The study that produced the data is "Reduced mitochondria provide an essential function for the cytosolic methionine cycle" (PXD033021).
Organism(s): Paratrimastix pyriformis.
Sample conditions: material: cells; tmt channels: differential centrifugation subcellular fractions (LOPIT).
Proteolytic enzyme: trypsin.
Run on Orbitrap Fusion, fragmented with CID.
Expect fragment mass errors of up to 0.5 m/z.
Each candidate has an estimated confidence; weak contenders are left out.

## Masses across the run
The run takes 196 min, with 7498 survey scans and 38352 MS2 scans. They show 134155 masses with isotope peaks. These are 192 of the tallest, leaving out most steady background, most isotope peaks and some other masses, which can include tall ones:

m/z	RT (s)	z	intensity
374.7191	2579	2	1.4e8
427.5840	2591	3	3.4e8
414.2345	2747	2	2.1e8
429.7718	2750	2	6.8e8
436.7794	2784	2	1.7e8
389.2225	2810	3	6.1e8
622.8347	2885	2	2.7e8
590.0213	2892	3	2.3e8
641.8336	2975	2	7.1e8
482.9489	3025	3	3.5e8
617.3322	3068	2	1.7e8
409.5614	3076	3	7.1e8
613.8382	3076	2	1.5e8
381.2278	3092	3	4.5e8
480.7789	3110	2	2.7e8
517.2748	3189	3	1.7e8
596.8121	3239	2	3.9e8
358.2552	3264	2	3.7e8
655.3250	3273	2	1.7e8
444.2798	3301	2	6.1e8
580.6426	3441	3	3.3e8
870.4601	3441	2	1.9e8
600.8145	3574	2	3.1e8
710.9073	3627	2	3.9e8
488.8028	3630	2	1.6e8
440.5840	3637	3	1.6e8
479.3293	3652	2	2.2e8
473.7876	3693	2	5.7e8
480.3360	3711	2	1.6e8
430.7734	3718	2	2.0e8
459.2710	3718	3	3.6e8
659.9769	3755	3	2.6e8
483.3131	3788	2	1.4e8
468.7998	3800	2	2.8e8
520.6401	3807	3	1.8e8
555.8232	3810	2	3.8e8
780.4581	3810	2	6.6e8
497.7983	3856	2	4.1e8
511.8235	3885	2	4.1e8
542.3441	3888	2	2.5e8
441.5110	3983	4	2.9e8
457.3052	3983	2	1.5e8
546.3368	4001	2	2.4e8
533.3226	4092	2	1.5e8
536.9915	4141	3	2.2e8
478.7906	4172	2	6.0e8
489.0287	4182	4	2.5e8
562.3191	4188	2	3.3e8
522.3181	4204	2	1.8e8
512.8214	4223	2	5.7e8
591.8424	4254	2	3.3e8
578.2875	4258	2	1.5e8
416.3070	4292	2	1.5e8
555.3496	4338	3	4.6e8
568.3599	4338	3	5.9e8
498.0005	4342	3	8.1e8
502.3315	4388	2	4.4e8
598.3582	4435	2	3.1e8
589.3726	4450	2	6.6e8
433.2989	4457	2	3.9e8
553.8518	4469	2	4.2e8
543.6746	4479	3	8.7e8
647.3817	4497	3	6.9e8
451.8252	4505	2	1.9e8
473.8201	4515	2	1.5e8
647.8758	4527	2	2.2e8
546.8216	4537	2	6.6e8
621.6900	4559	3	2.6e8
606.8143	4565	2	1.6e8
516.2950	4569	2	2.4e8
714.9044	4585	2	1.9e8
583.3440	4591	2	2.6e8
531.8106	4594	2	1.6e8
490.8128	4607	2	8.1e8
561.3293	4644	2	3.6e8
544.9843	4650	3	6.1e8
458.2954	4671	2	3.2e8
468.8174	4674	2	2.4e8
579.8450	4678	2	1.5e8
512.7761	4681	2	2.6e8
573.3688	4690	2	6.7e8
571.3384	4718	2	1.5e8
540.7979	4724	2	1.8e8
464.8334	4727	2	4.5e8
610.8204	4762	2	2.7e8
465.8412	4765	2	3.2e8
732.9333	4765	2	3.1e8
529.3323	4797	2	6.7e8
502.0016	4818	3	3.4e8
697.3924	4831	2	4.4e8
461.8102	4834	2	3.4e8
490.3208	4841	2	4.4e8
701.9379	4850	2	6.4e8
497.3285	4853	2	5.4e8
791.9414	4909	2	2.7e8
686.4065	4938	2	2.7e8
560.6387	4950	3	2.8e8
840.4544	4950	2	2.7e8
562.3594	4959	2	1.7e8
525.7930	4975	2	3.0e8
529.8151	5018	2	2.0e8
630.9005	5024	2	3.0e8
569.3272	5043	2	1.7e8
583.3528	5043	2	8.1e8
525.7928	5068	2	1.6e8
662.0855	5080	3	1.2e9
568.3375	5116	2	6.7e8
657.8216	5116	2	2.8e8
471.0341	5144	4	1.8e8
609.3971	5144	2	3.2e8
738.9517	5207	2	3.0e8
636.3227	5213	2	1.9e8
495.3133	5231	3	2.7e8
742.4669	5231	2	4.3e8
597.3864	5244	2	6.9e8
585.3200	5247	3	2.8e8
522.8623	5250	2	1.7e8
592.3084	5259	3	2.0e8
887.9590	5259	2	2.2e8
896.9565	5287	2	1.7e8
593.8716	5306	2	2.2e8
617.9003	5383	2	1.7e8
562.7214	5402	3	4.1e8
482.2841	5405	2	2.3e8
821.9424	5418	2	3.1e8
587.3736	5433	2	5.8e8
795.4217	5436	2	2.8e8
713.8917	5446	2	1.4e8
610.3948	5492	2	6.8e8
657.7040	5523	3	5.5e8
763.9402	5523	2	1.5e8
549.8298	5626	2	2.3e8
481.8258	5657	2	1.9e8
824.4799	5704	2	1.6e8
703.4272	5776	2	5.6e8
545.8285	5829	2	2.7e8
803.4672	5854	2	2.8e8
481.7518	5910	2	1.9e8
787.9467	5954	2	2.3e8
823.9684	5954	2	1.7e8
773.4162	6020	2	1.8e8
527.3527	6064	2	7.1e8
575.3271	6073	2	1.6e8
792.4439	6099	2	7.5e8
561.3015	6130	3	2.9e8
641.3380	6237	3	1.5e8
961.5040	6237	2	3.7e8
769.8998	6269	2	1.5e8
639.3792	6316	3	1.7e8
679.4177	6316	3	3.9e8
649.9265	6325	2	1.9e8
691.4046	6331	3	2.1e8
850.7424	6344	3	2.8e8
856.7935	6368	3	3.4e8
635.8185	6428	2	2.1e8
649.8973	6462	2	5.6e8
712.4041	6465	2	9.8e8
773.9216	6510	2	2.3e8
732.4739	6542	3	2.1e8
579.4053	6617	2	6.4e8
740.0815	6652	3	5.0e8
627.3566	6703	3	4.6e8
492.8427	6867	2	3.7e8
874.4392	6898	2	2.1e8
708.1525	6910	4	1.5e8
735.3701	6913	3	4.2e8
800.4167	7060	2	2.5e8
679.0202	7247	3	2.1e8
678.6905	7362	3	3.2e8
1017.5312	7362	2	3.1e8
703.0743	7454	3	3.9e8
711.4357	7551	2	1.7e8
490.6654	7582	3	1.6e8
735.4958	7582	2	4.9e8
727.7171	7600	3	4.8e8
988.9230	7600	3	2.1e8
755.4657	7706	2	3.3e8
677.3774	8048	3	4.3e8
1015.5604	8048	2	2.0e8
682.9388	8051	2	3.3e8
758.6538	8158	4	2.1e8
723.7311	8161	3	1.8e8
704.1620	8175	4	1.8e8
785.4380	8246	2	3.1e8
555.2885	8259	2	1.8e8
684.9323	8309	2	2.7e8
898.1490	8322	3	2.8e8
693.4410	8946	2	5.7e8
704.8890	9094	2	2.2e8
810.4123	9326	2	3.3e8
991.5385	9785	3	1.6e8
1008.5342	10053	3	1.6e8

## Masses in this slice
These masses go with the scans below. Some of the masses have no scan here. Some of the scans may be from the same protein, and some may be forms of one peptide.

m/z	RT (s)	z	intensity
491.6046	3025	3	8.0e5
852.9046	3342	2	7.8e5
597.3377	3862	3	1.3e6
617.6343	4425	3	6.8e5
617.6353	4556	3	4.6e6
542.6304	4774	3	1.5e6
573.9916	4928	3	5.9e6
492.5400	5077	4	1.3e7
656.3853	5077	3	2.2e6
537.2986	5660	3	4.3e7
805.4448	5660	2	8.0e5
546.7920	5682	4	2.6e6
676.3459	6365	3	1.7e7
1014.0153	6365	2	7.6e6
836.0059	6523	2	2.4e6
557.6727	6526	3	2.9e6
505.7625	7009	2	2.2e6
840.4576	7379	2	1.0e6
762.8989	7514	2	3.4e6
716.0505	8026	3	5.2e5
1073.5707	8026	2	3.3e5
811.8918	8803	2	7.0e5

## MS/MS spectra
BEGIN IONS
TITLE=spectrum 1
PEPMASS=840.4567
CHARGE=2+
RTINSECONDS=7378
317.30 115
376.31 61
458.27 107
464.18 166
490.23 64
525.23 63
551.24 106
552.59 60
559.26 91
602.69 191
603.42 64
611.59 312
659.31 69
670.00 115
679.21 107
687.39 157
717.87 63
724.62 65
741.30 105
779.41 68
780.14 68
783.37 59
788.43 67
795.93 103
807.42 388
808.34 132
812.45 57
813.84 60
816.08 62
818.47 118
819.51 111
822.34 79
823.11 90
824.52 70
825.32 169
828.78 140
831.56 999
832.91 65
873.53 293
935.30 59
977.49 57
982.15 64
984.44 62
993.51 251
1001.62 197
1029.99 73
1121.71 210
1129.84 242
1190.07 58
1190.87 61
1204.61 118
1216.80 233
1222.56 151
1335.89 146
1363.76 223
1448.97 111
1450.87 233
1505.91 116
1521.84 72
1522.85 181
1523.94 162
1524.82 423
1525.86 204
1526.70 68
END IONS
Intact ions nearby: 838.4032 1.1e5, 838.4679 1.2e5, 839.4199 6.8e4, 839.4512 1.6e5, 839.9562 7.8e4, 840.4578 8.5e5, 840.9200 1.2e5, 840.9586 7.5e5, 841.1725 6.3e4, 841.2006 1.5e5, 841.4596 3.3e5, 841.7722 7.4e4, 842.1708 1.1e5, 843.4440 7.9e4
Peak annotations: y4 at 458.27 | y5 at 559.26 | y6 at 687.39 | y7 at 873.53 | y8 at 1001.62 | y9 at 1129.84 | y10 at 1216.80 | y11 at 1363.76 | b1 at 317.30 | b2 at 464.18 | b3 at 551.24 | b4 at 679.21 | b5 at 807.42 | b6 at 993.51 | b7 at 1121.71 | b8 at 1222.56 | b9 at 1335.89 | b10 at 1448.97 | b11 at 1505.91 | y8-NH3 at 984.44 | b8-H2O at 1204.61 | a5 at 779.41 | parent-H2O²⁺ at 831.56 | b5+i at 808.34
Possible peptides: {"[TMT6plex]-SFSQQWQTLLGR": "99%"}
Source protein: Transcription initiation factor TFIID subunit 12 (PAPYR_9795, A0ABQ8UBR0)

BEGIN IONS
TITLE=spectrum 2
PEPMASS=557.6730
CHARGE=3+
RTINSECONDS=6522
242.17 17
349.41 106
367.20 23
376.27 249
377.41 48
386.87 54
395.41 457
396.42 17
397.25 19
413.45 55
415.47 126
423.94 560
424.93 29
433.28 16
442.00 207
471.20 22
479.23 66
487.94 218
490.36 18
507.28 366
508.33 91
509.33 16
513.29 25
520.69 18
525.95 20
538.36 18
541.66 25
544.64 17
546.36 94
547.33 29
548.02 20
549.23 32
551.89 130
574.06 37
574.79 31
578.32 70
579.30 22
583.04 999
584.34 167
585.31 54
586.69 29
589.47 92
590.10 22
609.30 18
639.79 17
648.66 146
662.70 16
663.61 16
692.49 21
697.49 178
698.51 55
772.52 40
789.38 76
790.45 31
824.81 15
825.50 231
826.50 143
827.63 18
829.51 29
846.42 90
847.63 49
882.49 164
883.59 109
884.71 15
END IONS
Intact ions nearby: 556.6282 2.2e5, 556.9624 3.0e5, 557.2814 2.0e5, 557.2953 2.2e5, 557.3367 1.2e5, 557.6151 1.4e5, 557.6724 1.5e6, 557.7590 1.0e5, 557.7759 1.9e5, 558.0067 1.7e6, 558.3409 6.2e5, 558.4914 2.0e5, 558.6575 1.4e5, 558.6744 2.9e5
Peak annotations: y1 at 376.27 | y2 at 507.28 | y3 at 578.32 | y4 at 692.49 | y5 at 789.38 | y5²⁺ at 395.41 | y6 at 846.42 | y6²⁺ at 423.94 | y7²⁺ at 487.94 | b3 at 513.29 | b4 at 584.34 | b5 at 697.49 | b5²⁺ at 349.41 | b6 at 825.50 | b7 at 882.49 | b7²⁺ at 442.00 | b10²⁺ at 583.04 | b11²⁺ at 648.66 | parent-H2O³⁺ at 551.89 | y1+i at 377.41 | y2+i at 508.33 | y3+i at 579.30 | b4+i at 585.31 | b5+i at 698.51 | y5+i at 790.45 | b6+i at 826.50 | b7+i at 883.59
Possible peptides: {"[TMT6plex]-GLLAIQGPNAMK[TMT6plex]": "99%"}
Source protein: Aminomethyltransferase (PAPYR_11848, A0ABQ8U2Y0)

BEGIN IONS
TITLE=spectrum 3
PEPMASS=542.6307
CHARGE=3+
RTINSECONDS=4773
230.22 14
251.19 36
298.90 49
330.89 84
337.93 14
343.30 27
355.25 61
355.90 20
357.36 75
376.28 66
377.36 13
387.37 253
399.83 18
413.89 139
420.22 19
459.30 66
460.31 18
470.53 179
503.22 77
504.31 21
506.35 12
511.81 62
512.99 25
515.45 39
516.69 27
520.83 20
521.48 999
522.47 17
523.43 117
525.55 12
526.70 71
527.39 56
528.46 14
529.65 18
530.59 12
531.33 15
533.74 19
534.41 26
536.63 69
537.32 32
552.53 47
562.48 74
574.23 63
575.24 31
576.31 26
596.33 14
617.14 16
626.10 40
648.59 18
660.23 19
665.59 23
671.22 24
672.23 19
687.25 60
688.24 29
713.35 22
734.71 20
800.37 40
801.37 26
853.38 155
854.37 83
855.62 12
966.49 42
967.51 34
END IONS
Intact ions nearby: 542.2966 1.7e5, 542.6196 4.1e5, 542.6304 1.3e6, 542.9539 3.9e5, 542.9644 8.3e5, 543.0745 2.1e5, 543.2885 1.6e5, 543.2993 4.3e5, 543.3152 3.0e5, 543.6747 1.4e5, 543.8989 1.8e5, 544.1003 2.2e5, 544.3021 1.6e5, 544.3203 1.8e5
Peak annotations: y1 at 376.28 | y2 at 523.43 | y3²⁺ at 330.89 | y4²⁺ at 387.37 | b5 at 853.38 | b6 at 966.49 | y1+i at 377.36 | b5+i at 854.37
Possible peptides: {"[TMT6plex]-TPFYDLHM[Oxidation]K[TMT6plex]": "98%"}
Source protein: Aminomethyltransferase (PAPYR_11848, A0ABQ8U2Y0)

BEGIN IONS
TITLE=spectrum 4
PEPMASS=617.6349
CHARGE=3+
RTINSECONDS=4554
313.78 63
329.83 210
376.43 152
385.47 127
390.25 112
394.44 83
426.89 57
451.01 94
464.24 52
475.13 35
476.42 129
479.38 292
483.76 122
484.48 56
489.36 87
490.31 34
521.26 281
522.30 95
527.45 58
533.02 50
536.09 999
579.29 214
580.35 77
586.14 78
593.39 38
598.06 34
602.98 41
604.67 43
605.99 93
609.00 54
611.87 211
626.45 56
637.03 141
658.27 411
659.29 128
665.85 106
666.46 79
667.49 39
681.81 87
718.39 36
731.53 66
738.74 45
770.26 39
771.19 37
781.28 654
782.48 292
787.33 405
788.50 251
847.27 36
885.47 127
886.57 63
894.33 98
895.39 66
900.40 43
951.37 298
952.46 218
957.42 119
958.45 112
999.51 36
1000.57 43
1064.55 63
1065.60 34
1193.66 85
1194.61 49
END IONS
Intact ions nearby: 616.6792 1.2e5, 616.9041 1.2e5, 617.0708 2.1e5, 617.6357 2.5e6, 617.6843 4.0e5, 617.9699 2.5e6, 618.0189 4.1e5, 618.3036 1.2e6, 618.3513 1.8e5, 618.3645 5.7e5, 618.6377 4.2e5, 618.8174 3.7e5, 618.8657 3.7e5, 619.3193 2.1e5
Peak annotations: y3 at 390.25 | y4 at 521.26 | y5 at 658.27 | y5²⁺ at 329.83 | y6 at 787.33 | y6²⁺ at 394.44 | y7 at 900.40 | y7²⁺ at 451.01 | y8 at 957.42 | y8²⁺ at 479.38 | y9²⁺ at 536.09 | y10²⁺ at 593.39 | y11²⁺ at 637.03 | b2 at 464.24 | b3 at 579.29 | b5 at 781.28 | b6 at 894.33 | b7 at 951.37 | b7²⁺ at 476.42 | b8 at 1064.55 | b9 at 1193.66 | b10²⁺ at 665.85 | b11²⁺ at 731.53 | y6-NH3 at 770.26 | parent-H2O³⁺ at 611.87 | y4+i at 522.30 | b3+i at 580.35 | y5+i at 659.29 | b5+i at 782.48 | b6+i at 895.39 | b7+i at 952.46 | b8+i at 1065.60 | b9+i at 1194.61
Possible peptides: {"[TMT6plex]-YAN[Deamidated]SDIGIEHMNTR": "99%"}
Source protein: Aminomethyltransferase (PAPYR_11848, A0ABQ8U2Y0)

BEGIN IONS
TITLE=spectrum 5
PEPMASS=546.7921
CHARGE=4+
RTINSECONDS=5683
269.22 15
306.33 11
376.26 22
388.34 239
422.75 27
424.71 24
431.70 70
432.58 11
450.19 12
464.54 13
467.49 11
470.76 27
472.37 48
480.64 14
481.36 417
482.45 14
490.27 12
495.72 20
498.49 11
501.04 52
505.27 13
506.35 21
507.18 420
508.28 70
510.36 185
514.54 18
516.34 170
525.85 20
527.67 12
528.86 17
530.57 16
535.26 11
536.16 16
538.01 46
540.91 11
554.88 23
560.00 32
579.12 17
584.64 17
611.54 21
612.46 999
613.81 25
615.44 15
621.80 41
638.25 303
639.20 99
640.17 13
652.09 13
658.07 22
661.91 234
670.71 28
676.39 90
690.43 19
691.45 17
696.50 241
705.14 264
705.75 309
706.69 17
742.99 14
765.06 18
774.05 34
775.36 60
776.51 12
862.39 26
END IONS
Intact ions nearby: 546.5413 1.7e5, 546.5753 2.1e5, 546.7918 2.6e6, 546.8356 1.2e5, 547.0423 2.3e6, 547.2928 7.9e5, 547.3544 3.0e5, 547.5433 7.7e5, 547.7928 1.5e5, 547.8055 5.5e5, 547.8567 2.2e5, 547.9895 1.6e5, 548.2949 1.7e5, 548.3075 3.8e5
Peak annotations: y4 at 507.18 | y5 at 638.25 | y6 at 775.36 | y6²⁺ at 388.34 | y7 at 862.39 | y7²⁺ at 431.70 | b3²⁺ at 424.71 | b5²⁺ at 554.88 | b7²⁺ at 661.91 | b8²⁺ at 705.75 | b9²⁺ at 774.05 | b9³⁺ at 516.34 | b8-H2O²⁺ at 696.50 | b9-H2O³⁺ at 510.36 | y8²⁺ or b4²⁺ at 481.36 | y10²⁺ or b6²⁺ at 612.46 | y4+i at 508.28 | y5+i at 639.20 | y6+i at 776.51
Possible peptides: {"[TMT6plex]-K[TMT6plex]C[Carbamidomethyl]TIFDVSHMGQFR": "99%"}
Source protein: Aminomethyltransferase (PAPYR_11848, A0ABQ8U2Y0)

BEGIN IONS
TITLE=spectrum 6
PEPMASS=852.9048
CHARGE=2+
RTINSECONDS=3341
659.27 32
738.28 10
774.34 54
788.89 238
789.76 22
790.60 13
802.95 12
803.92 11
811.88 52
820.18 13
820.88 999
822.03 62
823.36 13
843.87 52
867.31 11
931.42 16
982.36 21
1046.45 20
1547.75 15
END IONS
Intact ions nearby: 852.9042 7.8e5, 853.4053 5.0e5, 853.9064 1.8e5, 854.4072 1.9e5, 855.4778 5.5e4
Peak annotations: b5 at 659.27 | b6 at 774.34 | parent-H2O²⁺ at 843.87
Possible peptides: {"[TMT6plex]-GGISDDM[Oxidation]M[Oxidation]C[Carbamidomethyl]TK[TMT6plex]": "60%"}
Source protein: Aminomethyltransferase (PAPYR_11848, A0ABQ8U2Y0), if the peptide is right

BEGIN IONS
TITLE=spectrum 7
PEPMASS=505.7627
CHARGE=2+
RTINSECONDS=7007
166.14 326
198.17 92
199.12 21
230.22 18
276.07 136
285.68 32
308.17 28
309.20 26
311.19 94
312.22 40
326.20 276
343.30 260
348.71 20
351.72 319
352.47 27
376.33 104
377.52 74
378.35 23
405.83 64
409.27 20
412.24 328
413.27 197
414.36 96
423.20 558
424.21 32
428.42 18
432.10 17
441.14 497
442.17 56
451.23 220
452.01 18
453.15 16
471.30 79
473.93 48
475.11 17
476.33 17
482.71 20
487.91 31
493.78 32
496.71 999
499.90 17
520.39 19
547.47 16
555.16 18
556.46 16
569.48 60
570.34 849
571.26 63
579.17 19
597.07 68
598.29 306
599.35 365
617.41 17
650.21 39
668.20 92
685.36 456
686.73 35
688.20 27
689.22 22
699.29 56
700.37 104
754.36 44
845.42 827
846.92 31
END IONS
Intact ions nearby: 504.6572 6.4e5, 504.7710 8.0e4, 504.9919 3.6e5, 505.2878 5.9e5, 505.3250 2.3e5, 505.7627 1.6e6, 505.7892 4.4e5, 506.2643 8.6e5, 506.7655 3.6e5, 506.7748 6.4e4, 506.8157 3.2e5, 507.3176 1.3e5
Peak annotations: y1 at 166.14 | y2 at 326.20 | y3 at 441.14 | y6 at 668.20 | b1 at 343.30 | b3 at 471.30 | b4 at 570.34 | b5 at 685.36 | b6 at 845.42 | y2-H2O at 308.17 | y6-H2O at 650.21 | parent-H2O²⁺ at 496.71 | y3+i at 442.17 | b4+i at 571.26
Possible peptides: {"[TMT6plex]-IAGVDC[Carbamidomethyl]F": "99%"}
Source protein: Aminomethyltransferase (PAPYR_11848, A0ABQ8U2Y0)

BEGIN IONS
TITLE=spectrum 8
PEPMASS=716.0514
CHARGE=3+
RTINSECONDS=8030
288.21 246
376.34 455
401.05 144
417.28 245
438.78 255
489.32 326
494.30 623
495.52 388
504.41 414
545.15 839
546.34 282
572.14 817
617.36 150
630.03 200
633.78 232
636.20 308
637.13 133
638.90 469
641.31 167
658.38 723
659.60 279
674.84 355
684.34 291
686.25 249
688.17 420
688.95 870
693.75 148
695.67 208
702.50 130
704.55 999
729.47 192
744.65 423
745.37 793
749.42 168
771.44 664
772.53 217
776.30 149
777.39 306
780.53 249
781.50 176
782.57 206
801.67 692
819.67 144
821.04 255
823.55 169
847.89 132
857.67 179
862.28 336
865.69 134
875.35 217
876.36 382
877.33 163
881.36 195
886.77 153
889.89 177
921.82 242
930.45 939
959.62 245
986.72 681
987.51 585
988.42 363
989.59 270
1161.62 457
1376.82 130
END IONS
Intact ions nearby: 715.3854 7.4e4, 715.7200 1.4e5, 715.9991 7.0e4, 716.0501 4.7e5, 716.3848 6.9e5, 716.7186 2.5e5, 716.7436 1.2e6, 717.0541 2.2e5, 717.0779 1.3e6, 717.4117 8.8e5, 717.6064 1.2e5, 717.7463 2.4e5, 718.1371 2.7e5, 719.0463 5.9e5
Peak annotations: y2 at 288.21 | y3 at 417.28 | y4 at 545.15 | y5 at 658.38 | y6 at 771.44 | y11²⁺ at 636.20 | b6 at 876.36 | b9 at 1161.62 | b10²⁺ at 638.90 | b11²⁺ at 688.17 | b12²⁺ at 745.37 | b13²⁺ at 801.67 | b14²⁺ at 865.69 | b15²⁺ at 930.45 | b16²⁺ at 986.72 | y5-NH3 at 641.31 | b10-H2O²⁺ at 630.03 | y4+i at 546.34 | y6+i at 772.53 | b6+i at 877.33
Possible peptides: {"[TMT6plex]-QEQGGFLGDDVILQQ[Deamidated]IR": "90%", "[TMT6plex]-QEQGGFLGDDVILQ[Deamidated]QIR": "10%"}
Localization is not certain.
Source protein: Aminomethyltransferase (PAPYR_11848, A0ABQ8U2Y0)

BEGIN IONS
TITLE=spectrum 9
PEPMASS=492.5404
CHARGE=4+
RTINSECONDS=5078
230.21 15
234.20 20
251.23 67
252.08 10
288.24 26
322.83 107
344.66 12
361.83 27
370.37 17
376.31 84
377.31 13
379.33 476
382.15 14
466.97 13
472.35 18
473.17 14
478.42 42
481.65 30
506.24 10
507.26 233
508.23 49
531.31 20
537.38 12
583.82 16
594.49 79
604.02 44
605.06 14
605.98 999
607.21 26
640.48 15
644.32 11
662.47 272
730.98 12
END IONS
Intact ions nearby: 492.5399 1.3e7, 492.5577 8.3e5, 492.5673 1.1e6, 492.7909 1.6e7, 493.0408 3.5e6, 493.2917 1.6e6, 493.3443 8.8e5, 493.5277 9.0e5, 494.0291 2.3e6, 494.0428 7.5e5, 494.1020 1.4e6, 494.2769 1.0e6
Peak annotations: y1 at 376.31 | y2 at 507.26 | y3²⁺ at 322.83 | y4²⁺ at 379.33 | b6²⁺ at 605.98 | b7²⁺ at 662.47 | y1+i at 377.31 | y2+i at 508.23
Possible peptides: {"[TMT6plex]-K[TMT6plex]TPFYDLHMK[TMT6plex]": "99%"}
Source protein: Aminomethyltransferase (PAPYR_11848, A0ABQ8U2Y0)

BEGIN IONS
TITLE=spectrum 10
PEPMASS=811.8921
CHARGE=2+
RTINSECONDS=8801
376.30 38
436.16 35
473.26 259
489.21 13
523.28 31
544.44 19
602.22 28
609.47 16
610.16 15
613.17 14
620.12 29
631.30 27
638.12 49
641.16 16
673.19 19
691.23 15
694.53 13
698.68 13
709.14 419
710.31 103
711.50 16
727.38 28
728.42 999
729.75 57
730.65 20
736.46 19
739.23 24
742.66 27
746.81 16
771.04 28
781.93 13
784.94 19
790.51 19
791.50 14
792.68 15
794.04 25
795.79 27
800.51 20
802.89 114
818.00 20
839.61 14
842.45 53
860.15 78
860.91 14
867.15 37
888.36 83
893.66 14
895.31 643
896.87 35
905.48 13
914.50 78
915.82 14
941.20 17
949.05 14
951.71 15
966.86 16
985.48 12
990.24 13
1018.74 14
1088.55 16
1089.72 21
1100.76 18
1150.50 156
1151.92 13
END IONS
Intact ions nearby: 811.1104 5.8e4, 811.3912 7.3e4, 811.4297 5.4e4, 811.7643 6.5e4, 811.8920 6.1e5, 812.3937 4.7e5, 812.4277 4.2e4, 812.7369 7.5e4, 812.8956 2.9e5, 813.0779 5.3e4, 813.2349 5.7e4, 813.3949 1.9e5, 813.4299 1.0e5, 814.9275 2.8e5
Peak annotations: y1 at 376.30 | y2 at 473.26 | y4 at 631.30 | y5 at 728.42 | y6 at 914.50 | b3 at 436.16 | b4 at 523.28 | b5 at 638.12 | b6 at 709.14 | b7 at 895.31 | b10 at 1150.50 | b5-H2O at 620.12 | parent-H2O²⁺ at 802.89 | b6+i at 710.31
Possible peptides: {"[Acetyl]-MDFSDAWPGTPK[TMT6plex]": "99%"}
Source protein: WD-repeat protein (PAPYR_6854, A0ABQ8UGU7)

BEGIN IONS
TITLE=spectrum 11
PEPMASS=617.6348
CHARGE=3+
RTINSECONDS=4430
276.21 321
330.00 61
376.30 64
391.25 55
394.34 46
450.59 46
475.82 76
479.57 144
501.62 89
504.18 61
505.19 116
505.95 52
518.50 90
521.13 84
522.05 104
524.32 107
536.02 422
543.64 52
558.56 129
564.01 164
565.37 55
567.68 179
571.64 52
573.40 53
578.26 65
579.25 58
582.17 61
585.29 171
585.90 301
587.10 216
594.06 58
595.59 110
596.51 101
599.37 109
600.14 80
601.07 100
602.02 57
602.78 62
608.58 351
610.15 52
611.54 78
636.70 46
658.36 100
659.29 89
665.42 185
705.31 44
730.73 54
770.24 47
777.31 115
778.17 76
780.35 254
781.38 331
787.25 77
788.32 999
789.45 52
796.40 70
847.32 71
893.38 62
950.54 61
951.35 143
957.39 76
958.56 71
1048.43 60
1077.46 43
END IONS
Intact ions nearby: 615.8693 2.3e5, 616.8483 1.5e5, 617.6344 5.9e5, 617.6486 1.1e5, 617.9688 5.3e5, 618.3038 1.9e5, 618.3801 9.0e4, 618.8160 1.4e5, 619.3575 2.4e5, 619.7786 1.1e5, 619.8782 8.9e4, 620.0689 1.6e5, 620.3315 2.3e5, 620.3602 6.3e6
Peak annotations: y2 at 276.21 | y3 at 391.25 | y4 at 522.05 | y6 at 788.32 | y8²⁺ at 479.57 | y9²⁺ at 536.02 | y10²⁺ at 594.06 | b3 at 578.26 | b5 at 780.35 | b6 at 893.38 | b7 at 950.54 | b7²⁺ at 475.82 | y4-H2O at 504.18 | y4-NH3 at 505.19 | y6-H2O at 770.24 | b4 or b10²⁺ at 665.42 | y6+i at 789.45
Possible peptides: {"[TMT6plex]-YANSDIGIEHMN[Deamidated]TR": "90%"}
Source protein: Aminomethyltransferase (PAPYR_11848, A0ABQ8U2Y0)

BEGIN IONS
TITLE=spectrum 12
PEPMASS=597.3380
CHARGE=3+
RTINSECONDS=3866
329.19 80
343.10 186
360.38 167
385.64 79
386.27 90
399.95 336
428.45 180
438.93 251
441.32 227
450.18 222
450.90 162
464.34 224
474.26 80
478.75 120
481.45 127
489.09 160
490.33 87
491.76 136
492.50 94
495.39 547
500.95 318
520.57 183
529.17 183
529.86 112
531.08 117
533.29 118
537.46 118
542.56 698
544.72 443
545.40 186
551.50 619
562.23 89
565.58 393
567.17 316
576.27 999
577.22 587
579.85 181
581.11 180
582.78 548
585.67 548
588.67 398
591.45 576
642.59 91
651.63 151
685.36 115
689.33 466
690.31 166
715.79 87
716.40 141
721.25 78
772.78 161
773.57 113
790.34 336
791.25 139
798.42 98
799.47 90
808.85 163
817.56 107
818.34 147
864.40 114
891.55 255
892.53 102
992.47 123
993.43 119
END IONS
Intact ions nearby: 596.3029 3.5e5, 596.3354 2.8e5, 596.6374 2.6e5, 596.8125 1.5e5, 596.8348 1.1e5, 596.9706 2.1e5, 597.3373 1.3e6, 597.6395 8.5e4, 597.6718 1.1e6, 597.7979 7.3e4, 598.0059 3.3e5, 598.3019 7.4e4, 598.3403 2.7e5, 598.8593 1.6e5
Peak annotations: y3 at 360.38 | y4 at 489.09 | y5 at 576.27 | y6 at 689.33 | y7 at 790.34 | y8 at 891.55 | y9 at 992.47 | b1 at 386.27 | b4 at 685.36 | b5 at 798.42 | b5²⁺ at 399.95 | b7²⁺ at 500.95 | b8²⁺ at 551.50 | b10²⁺ at 651.63 | b4²⁺ or y3-NH3 at 343.10 | parent-H2O³⁺ at 591.45 | y6+i at 690.31 | y7+i at 791.25 | y8+i at 892.53
Possible peptides: {"[TMT6plex]-REAVLTTTISENAR": "99%"}
Source protein: Glia maturation factor beta (PAPYR_7412, A0ABQ8UG72)

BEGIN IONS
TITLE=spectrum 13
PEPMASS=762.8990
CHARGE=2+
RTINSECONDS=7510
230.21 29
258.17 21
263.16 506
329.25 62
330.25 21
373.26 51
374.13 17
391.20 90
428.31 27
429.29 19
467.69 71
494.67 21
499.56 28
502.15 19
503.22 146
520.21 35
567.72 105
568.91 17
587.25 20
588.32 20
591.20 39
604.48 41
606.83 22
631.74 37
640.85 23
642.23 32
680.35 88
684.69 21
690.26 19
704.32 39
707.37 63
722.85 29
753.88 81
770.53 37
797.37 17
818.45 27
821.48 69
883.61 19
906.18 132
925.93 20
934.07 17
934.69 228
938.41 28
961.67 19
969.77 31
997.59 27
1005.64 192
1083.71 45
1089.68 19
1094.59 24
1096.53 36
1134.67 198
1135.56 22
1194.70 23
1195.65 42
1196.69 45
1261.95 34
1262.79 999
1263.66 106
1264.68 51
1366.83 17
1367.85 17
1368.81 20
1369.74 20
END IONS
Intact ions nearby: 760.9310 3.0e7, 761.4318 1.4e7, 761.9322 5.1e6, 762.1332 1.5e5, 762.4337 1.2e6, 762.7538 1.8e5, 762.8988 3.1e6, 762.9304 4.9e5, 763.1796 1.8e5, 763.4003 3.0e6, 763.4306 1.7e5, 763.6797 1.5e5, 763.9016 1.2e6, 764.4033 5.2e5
Peak annotations: y2 at 263.16 | y3 at 391.20 | y4 at 520.21 | y6 at 704.32 | y7 at 818.45 | b4 at 707.37 | b5 at 821.48 | b6 at 934.69 | b7 at 1005.64 | b8 at 1134.67 | b9 at 1262.79 | y3-H2O at 373.26 | y4-NH3 at 503.22 | parent-H2O²⁺ at 753.88 | b8+i at 1135.56 | b9+i at 1263.66
Possible peptides: {"[TMT6plex]-YTNVNLAEQPF": "99%"}
Source protein: Aminomethyltransferase (PAPYR_11848, A0ABQ8U2Y0)

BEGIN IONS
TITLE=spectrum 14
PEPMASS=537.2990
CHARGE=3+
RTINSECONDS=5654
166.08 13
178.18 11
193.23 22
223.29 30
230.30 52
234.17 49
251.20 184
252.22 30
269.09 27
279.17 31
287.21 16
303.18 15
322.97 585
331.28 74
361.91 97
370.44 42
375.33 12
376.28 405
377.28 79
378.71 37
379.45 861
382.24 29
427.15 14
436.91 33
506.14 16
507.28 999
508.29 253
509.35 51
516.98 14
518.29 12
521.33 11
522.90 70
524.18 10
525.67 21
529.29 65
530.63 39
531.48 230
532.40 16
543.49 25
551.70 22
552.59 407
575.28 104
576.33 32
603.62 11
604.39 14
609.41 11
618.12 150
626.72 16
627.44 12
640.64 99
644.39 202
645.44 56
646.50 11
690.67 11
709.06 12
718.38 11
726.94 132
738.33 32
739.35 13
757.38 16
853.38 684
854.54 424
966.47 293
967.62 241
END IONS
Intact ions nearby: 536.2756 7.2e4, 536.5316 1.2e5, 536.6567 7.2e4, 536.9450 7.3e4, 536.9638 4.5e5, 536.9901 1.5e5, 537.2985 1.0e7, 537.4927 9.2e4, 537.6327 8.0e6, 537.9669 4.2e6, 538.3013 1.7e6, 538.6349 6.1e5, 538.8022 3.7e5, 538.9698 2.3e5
Against scan 3, this peptide measures about 16.00 Da lighter. The peaks in common include scan 3's b5, b6 and y1. Moved by the same mass, divided by the ion's charge: that scan's y2 to 507.28, y4²⁺ to 379.45.
Peak annotations: y1 at 376.28 | y2 at 507.28 | y3 at 644.39 | y4 at 757.38 | y4²⁺ at 379.45 | y5²⁺ at 436.91 | y8²⁺ at 640.64 | b1 at 331.28 | b3 at 575.28 | b4 at 738.33 | b5 at 853.38 | b6 at 966.47 | b7²⁺ at 552.59 | b8²⁺ at 618.12 | parent-H2O³⁺ at 531.48 | y1+i at 377.28 | y2+i at 508.29 | b3+i at 576.33 | y3+i at 645.44 | b4+i at 739.35 | b5+i at 854.54
Possible peptides: {"[TMT6plex]-TPFYDLHMK[TMT6plex]": "99%"}
Source protein: Aminomethyltransferase (PAPYR_11848, A0ABQ8U2Y0)

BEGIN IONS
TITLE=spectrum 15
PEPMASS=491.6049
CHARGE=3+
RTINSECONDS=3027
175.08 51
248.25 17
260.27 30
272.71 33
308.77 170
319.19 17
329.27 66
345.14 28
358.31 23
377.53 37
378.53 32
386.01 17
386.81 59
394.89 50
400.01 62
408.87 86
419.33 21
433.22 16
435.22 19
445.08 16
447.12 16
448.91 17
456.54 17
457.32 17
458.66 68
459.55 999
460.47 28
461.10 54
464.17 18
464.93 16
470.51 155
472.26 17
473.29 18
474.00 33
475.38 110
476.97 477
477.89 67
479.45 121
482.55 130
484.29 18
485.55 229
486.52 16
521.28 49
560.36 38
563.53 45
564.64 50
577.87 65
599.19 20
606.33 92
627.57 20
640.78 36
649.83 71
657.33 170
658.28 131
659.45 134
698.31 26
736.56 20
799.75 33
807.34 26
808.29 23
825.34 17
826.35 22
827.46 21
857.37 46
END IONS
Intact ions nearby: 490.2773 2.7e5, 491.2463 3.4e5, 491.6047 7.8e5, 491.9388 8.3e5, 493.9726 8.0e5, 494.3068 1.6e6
Peak annotations: y1 at 175.08 | y6 at 560.36 | y7 at 657.33 | y7²⁺ at 329.27 | y9 at 857.37 | b1 at 345.14 | b3²⁺ at 308.77 | b5²⁺ at 408.87 | b8²⁺ at 521.28 | b9²⁺ at 577.87 | b10²⁺ at 606.33 | b11²⁺ at 649.83 | parent-H2O³⁺ at 485.55
Possible peptides: {"[TMT6plex]-DRDVTPAGLGSR": "99%"}
Source protein: Aminomethyltransferase (PAPYR_11848, A0ABQ8U2Y0)

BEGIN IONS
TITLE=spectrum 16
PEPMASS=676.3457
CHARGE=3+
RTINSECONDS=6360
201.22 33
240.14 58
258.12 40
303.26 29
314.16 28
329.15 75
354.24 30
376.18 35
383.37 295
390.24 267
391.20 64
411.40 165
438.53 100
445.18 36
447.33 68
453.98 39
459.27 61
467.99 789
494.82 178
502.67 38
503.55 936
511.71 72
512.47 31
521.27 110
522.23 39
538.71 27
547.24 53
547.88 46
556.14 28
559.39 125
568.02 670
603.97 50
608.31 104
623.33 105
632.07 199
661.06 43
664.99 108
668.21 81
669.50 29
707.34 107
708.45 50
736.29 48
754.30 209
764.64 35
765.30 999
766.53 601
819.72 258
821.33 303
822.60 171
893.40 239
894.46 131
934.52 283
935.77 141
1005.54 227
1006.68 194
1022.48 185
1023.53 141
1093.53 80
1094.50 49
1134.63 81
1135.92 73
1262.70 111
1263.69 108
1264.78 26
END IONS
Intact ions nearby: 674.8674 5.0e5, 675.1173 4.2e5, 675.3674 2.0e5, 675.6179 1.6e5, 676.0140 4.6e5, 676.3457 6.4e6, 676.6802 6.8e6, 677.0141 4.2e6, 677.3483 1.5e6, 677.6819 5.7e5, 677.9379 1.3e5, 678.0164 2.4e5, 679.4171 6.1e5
Against scan 13, the neutral mass is about 502.23 Da heavier. Recurring here: scan 13's b4, b5, b6, b7, b8 and b9. Moved by the same mass: scan 13's y2 to 765.30 (y6 here), y3 to 893.40 (y7 here), y4 to 1022.48 (y8 here).
Peak annotations: y2 at 303.26 | y3 at 390.24 | y4 at 521.27 | y5 at 668.21 | y6 at 765.30 | y6²⁺ at 383.37 | y7 at 893.40 | y7²⁺ at 447.33 | y8 at 1022.48 | y8²⁺ at 511.71 | y9 at 1093.53 | y9²⁺ at 547.24 | y10²⁺ at 603.97 | y11²⁺ at 661.06 | b3 at 608.31 | b4 at 707.34 | b5 at 821.33 | b5²⁺ at 411.40 | b6 at 934.52 | b6²⁺ at 467.99 | b7 at 1005.54 | b7²⁺ at 503.55 | b8 at 1134.63 | b8²⁺ at 568.02 | b9 at 1262.70 | b9²⁺ at 632.07 | b11²⁺ at 754.30 | b12²⁺ at 819.72 | b9-H2O²⁺ or b9-NH3²⁺ at 623.33 | y3+i at 391.20 | y4+i at 522.23 | b4+i at 708.45 | y7+i at 894.46 | y8+i at 1023.53 | y9+i at 1094.50 | b9+i at 1263.69
Possible peptides: {"[TMT6plex]-YTNVNLAEQPFMSQR": "99%"}
Source protein: Aminomethyltransferase (PAPYR_11848, A0ABQ8U2Y0)

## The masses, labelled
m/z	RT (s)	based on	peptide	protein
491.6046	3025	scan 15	[TMT6plex]-DRDVTPAGLGSR	Aminomethyltransferase (A0ABQ8U2Y0)
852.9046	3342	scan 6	[TMT6plex]-GGISDDM[Oxidation]M[Oxidation]C[Carbamidomethyl]TK[TMT6plex] (uncertain)	Aminomethyltransferase (A0ABQ8U2Y0), if the peptide is right
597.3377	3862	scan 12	[TMT6plex]-REAVLTTTISENAR	Glia maturation factor beta (A0ABQ8UG72)
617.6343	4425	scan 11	[TMT6plex]-YANSDIGIEHMN[Deamidated]TR	Aminomethyltransferase (A0ABQ8U2Y0)
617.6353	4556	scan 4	[TMT6plex]-YAN[Deamidated]SDIGIEHMNTR	Aminomethyltransferase (A0ABQ8U2Y0)
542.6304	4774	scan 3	[TMT6plex]-TPFYDLHM[Oxidation]K[TMT6plex]	Aminomethyltransferase (A0ABQ8U2Y0)
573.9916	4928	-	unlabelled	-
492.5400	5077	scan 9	[TMT6plex]-K[TMT6plex]TPFYDLHMK[TMT6plex]	Aminomethyltransferase (A0ABQ8U2Y0)
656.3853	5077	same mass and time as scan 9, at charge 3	[TMT6plex]-K[TMT6plex]TPFYDLHMK[TMT6plex]	Aminomethyltransferase (A0ABQ8U2Y0)
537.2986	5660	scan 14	[TMT6plex]-TPFYDLHMK[TMT6plex]	Aminomethyltransferase (A0ABQ8U2Y0)
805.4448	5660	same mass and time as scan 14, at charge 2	[TMT6plex]-TPFYDLHMK[TMT6plex]	Aminomethyltransferase (A0ABQ8U2Y0)
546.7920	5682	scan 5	[TMT6plex]-K[TMT6plex]C[Carbamidomethyl]TIFDVSHMGQFR	Aminomethyltransferase (A0ABQ8U2Y0)
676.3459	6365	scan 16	[TMT6plex]-YTNVNLAEQPFMSQR	Aminomethyltransferase (A0ABQ8U2Y0)
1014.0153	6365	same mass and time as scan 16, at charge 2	[TMT6plex]-YTNVNLAEQPFMSQR	Aminomethyltransferase (A0ABQ8U2Y0)
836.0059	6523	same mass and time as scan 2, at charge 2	[TMT6plex]-GLLAIQGPNAMK[TMT6plex]	Aminomethyltransferase (A0ABQ8U2Y0)
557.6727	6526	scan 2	[TMT6plex]-GLLAIQGPNAMK[TMT6plex]	Aminomethyltransferase (A0ABQ8U2Y0)
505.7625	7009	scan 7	[TMT6plex]-IAGVDC[Carbamidomethyl]F	Aminomethyltransferase (A0ABQ8U2Y0)
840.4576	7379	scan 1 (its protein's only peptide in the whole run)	[TMT6plex]-SFSQQWQTLLGR	Transcription initiation factor TFIID subunit 12 (A0ABQ8UBR0) (rests on one peptide)
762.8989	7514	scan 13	[TMT6plex]-YTNVNLAEQPF	Aminomethyltransferase (A0ABQ8U2Y0)
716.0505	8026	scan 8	[TMT6plex]-QEQGGFLGDDVILQQ[Deamidated]IR (site uncertain)	Aminomethyltransferase (A0ABQ8U2Y0)
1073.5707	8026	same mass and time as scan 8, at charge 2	[TMT6plex]-QEQGGFLGDDVILQQ[Deamidated]IR (site uncertain)	Aminomethyltransferase (A0ABQ8U2Y0)
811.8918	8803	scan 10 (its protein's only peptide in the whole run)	[Acetyl]-MDFSDAWPGTPK[TMT6plex]	WD-repeat protein (A0ABQ8UGU7) (rests on one peptide)

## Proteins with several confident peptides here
- Scans 2, 3, 4, 5, 7, 8, 9, 11, 13, 14, 15 and 16: 10 peptides of Aminomethyltransferase (PAPYR_11848, A0ABQ8U2Y0). These scans cover residues 74-83, 100-113, 115-128, 219-230, 235-249, 253-259, 290-301 and 337-353 of its 459 residues. Scan 6 may belong here too.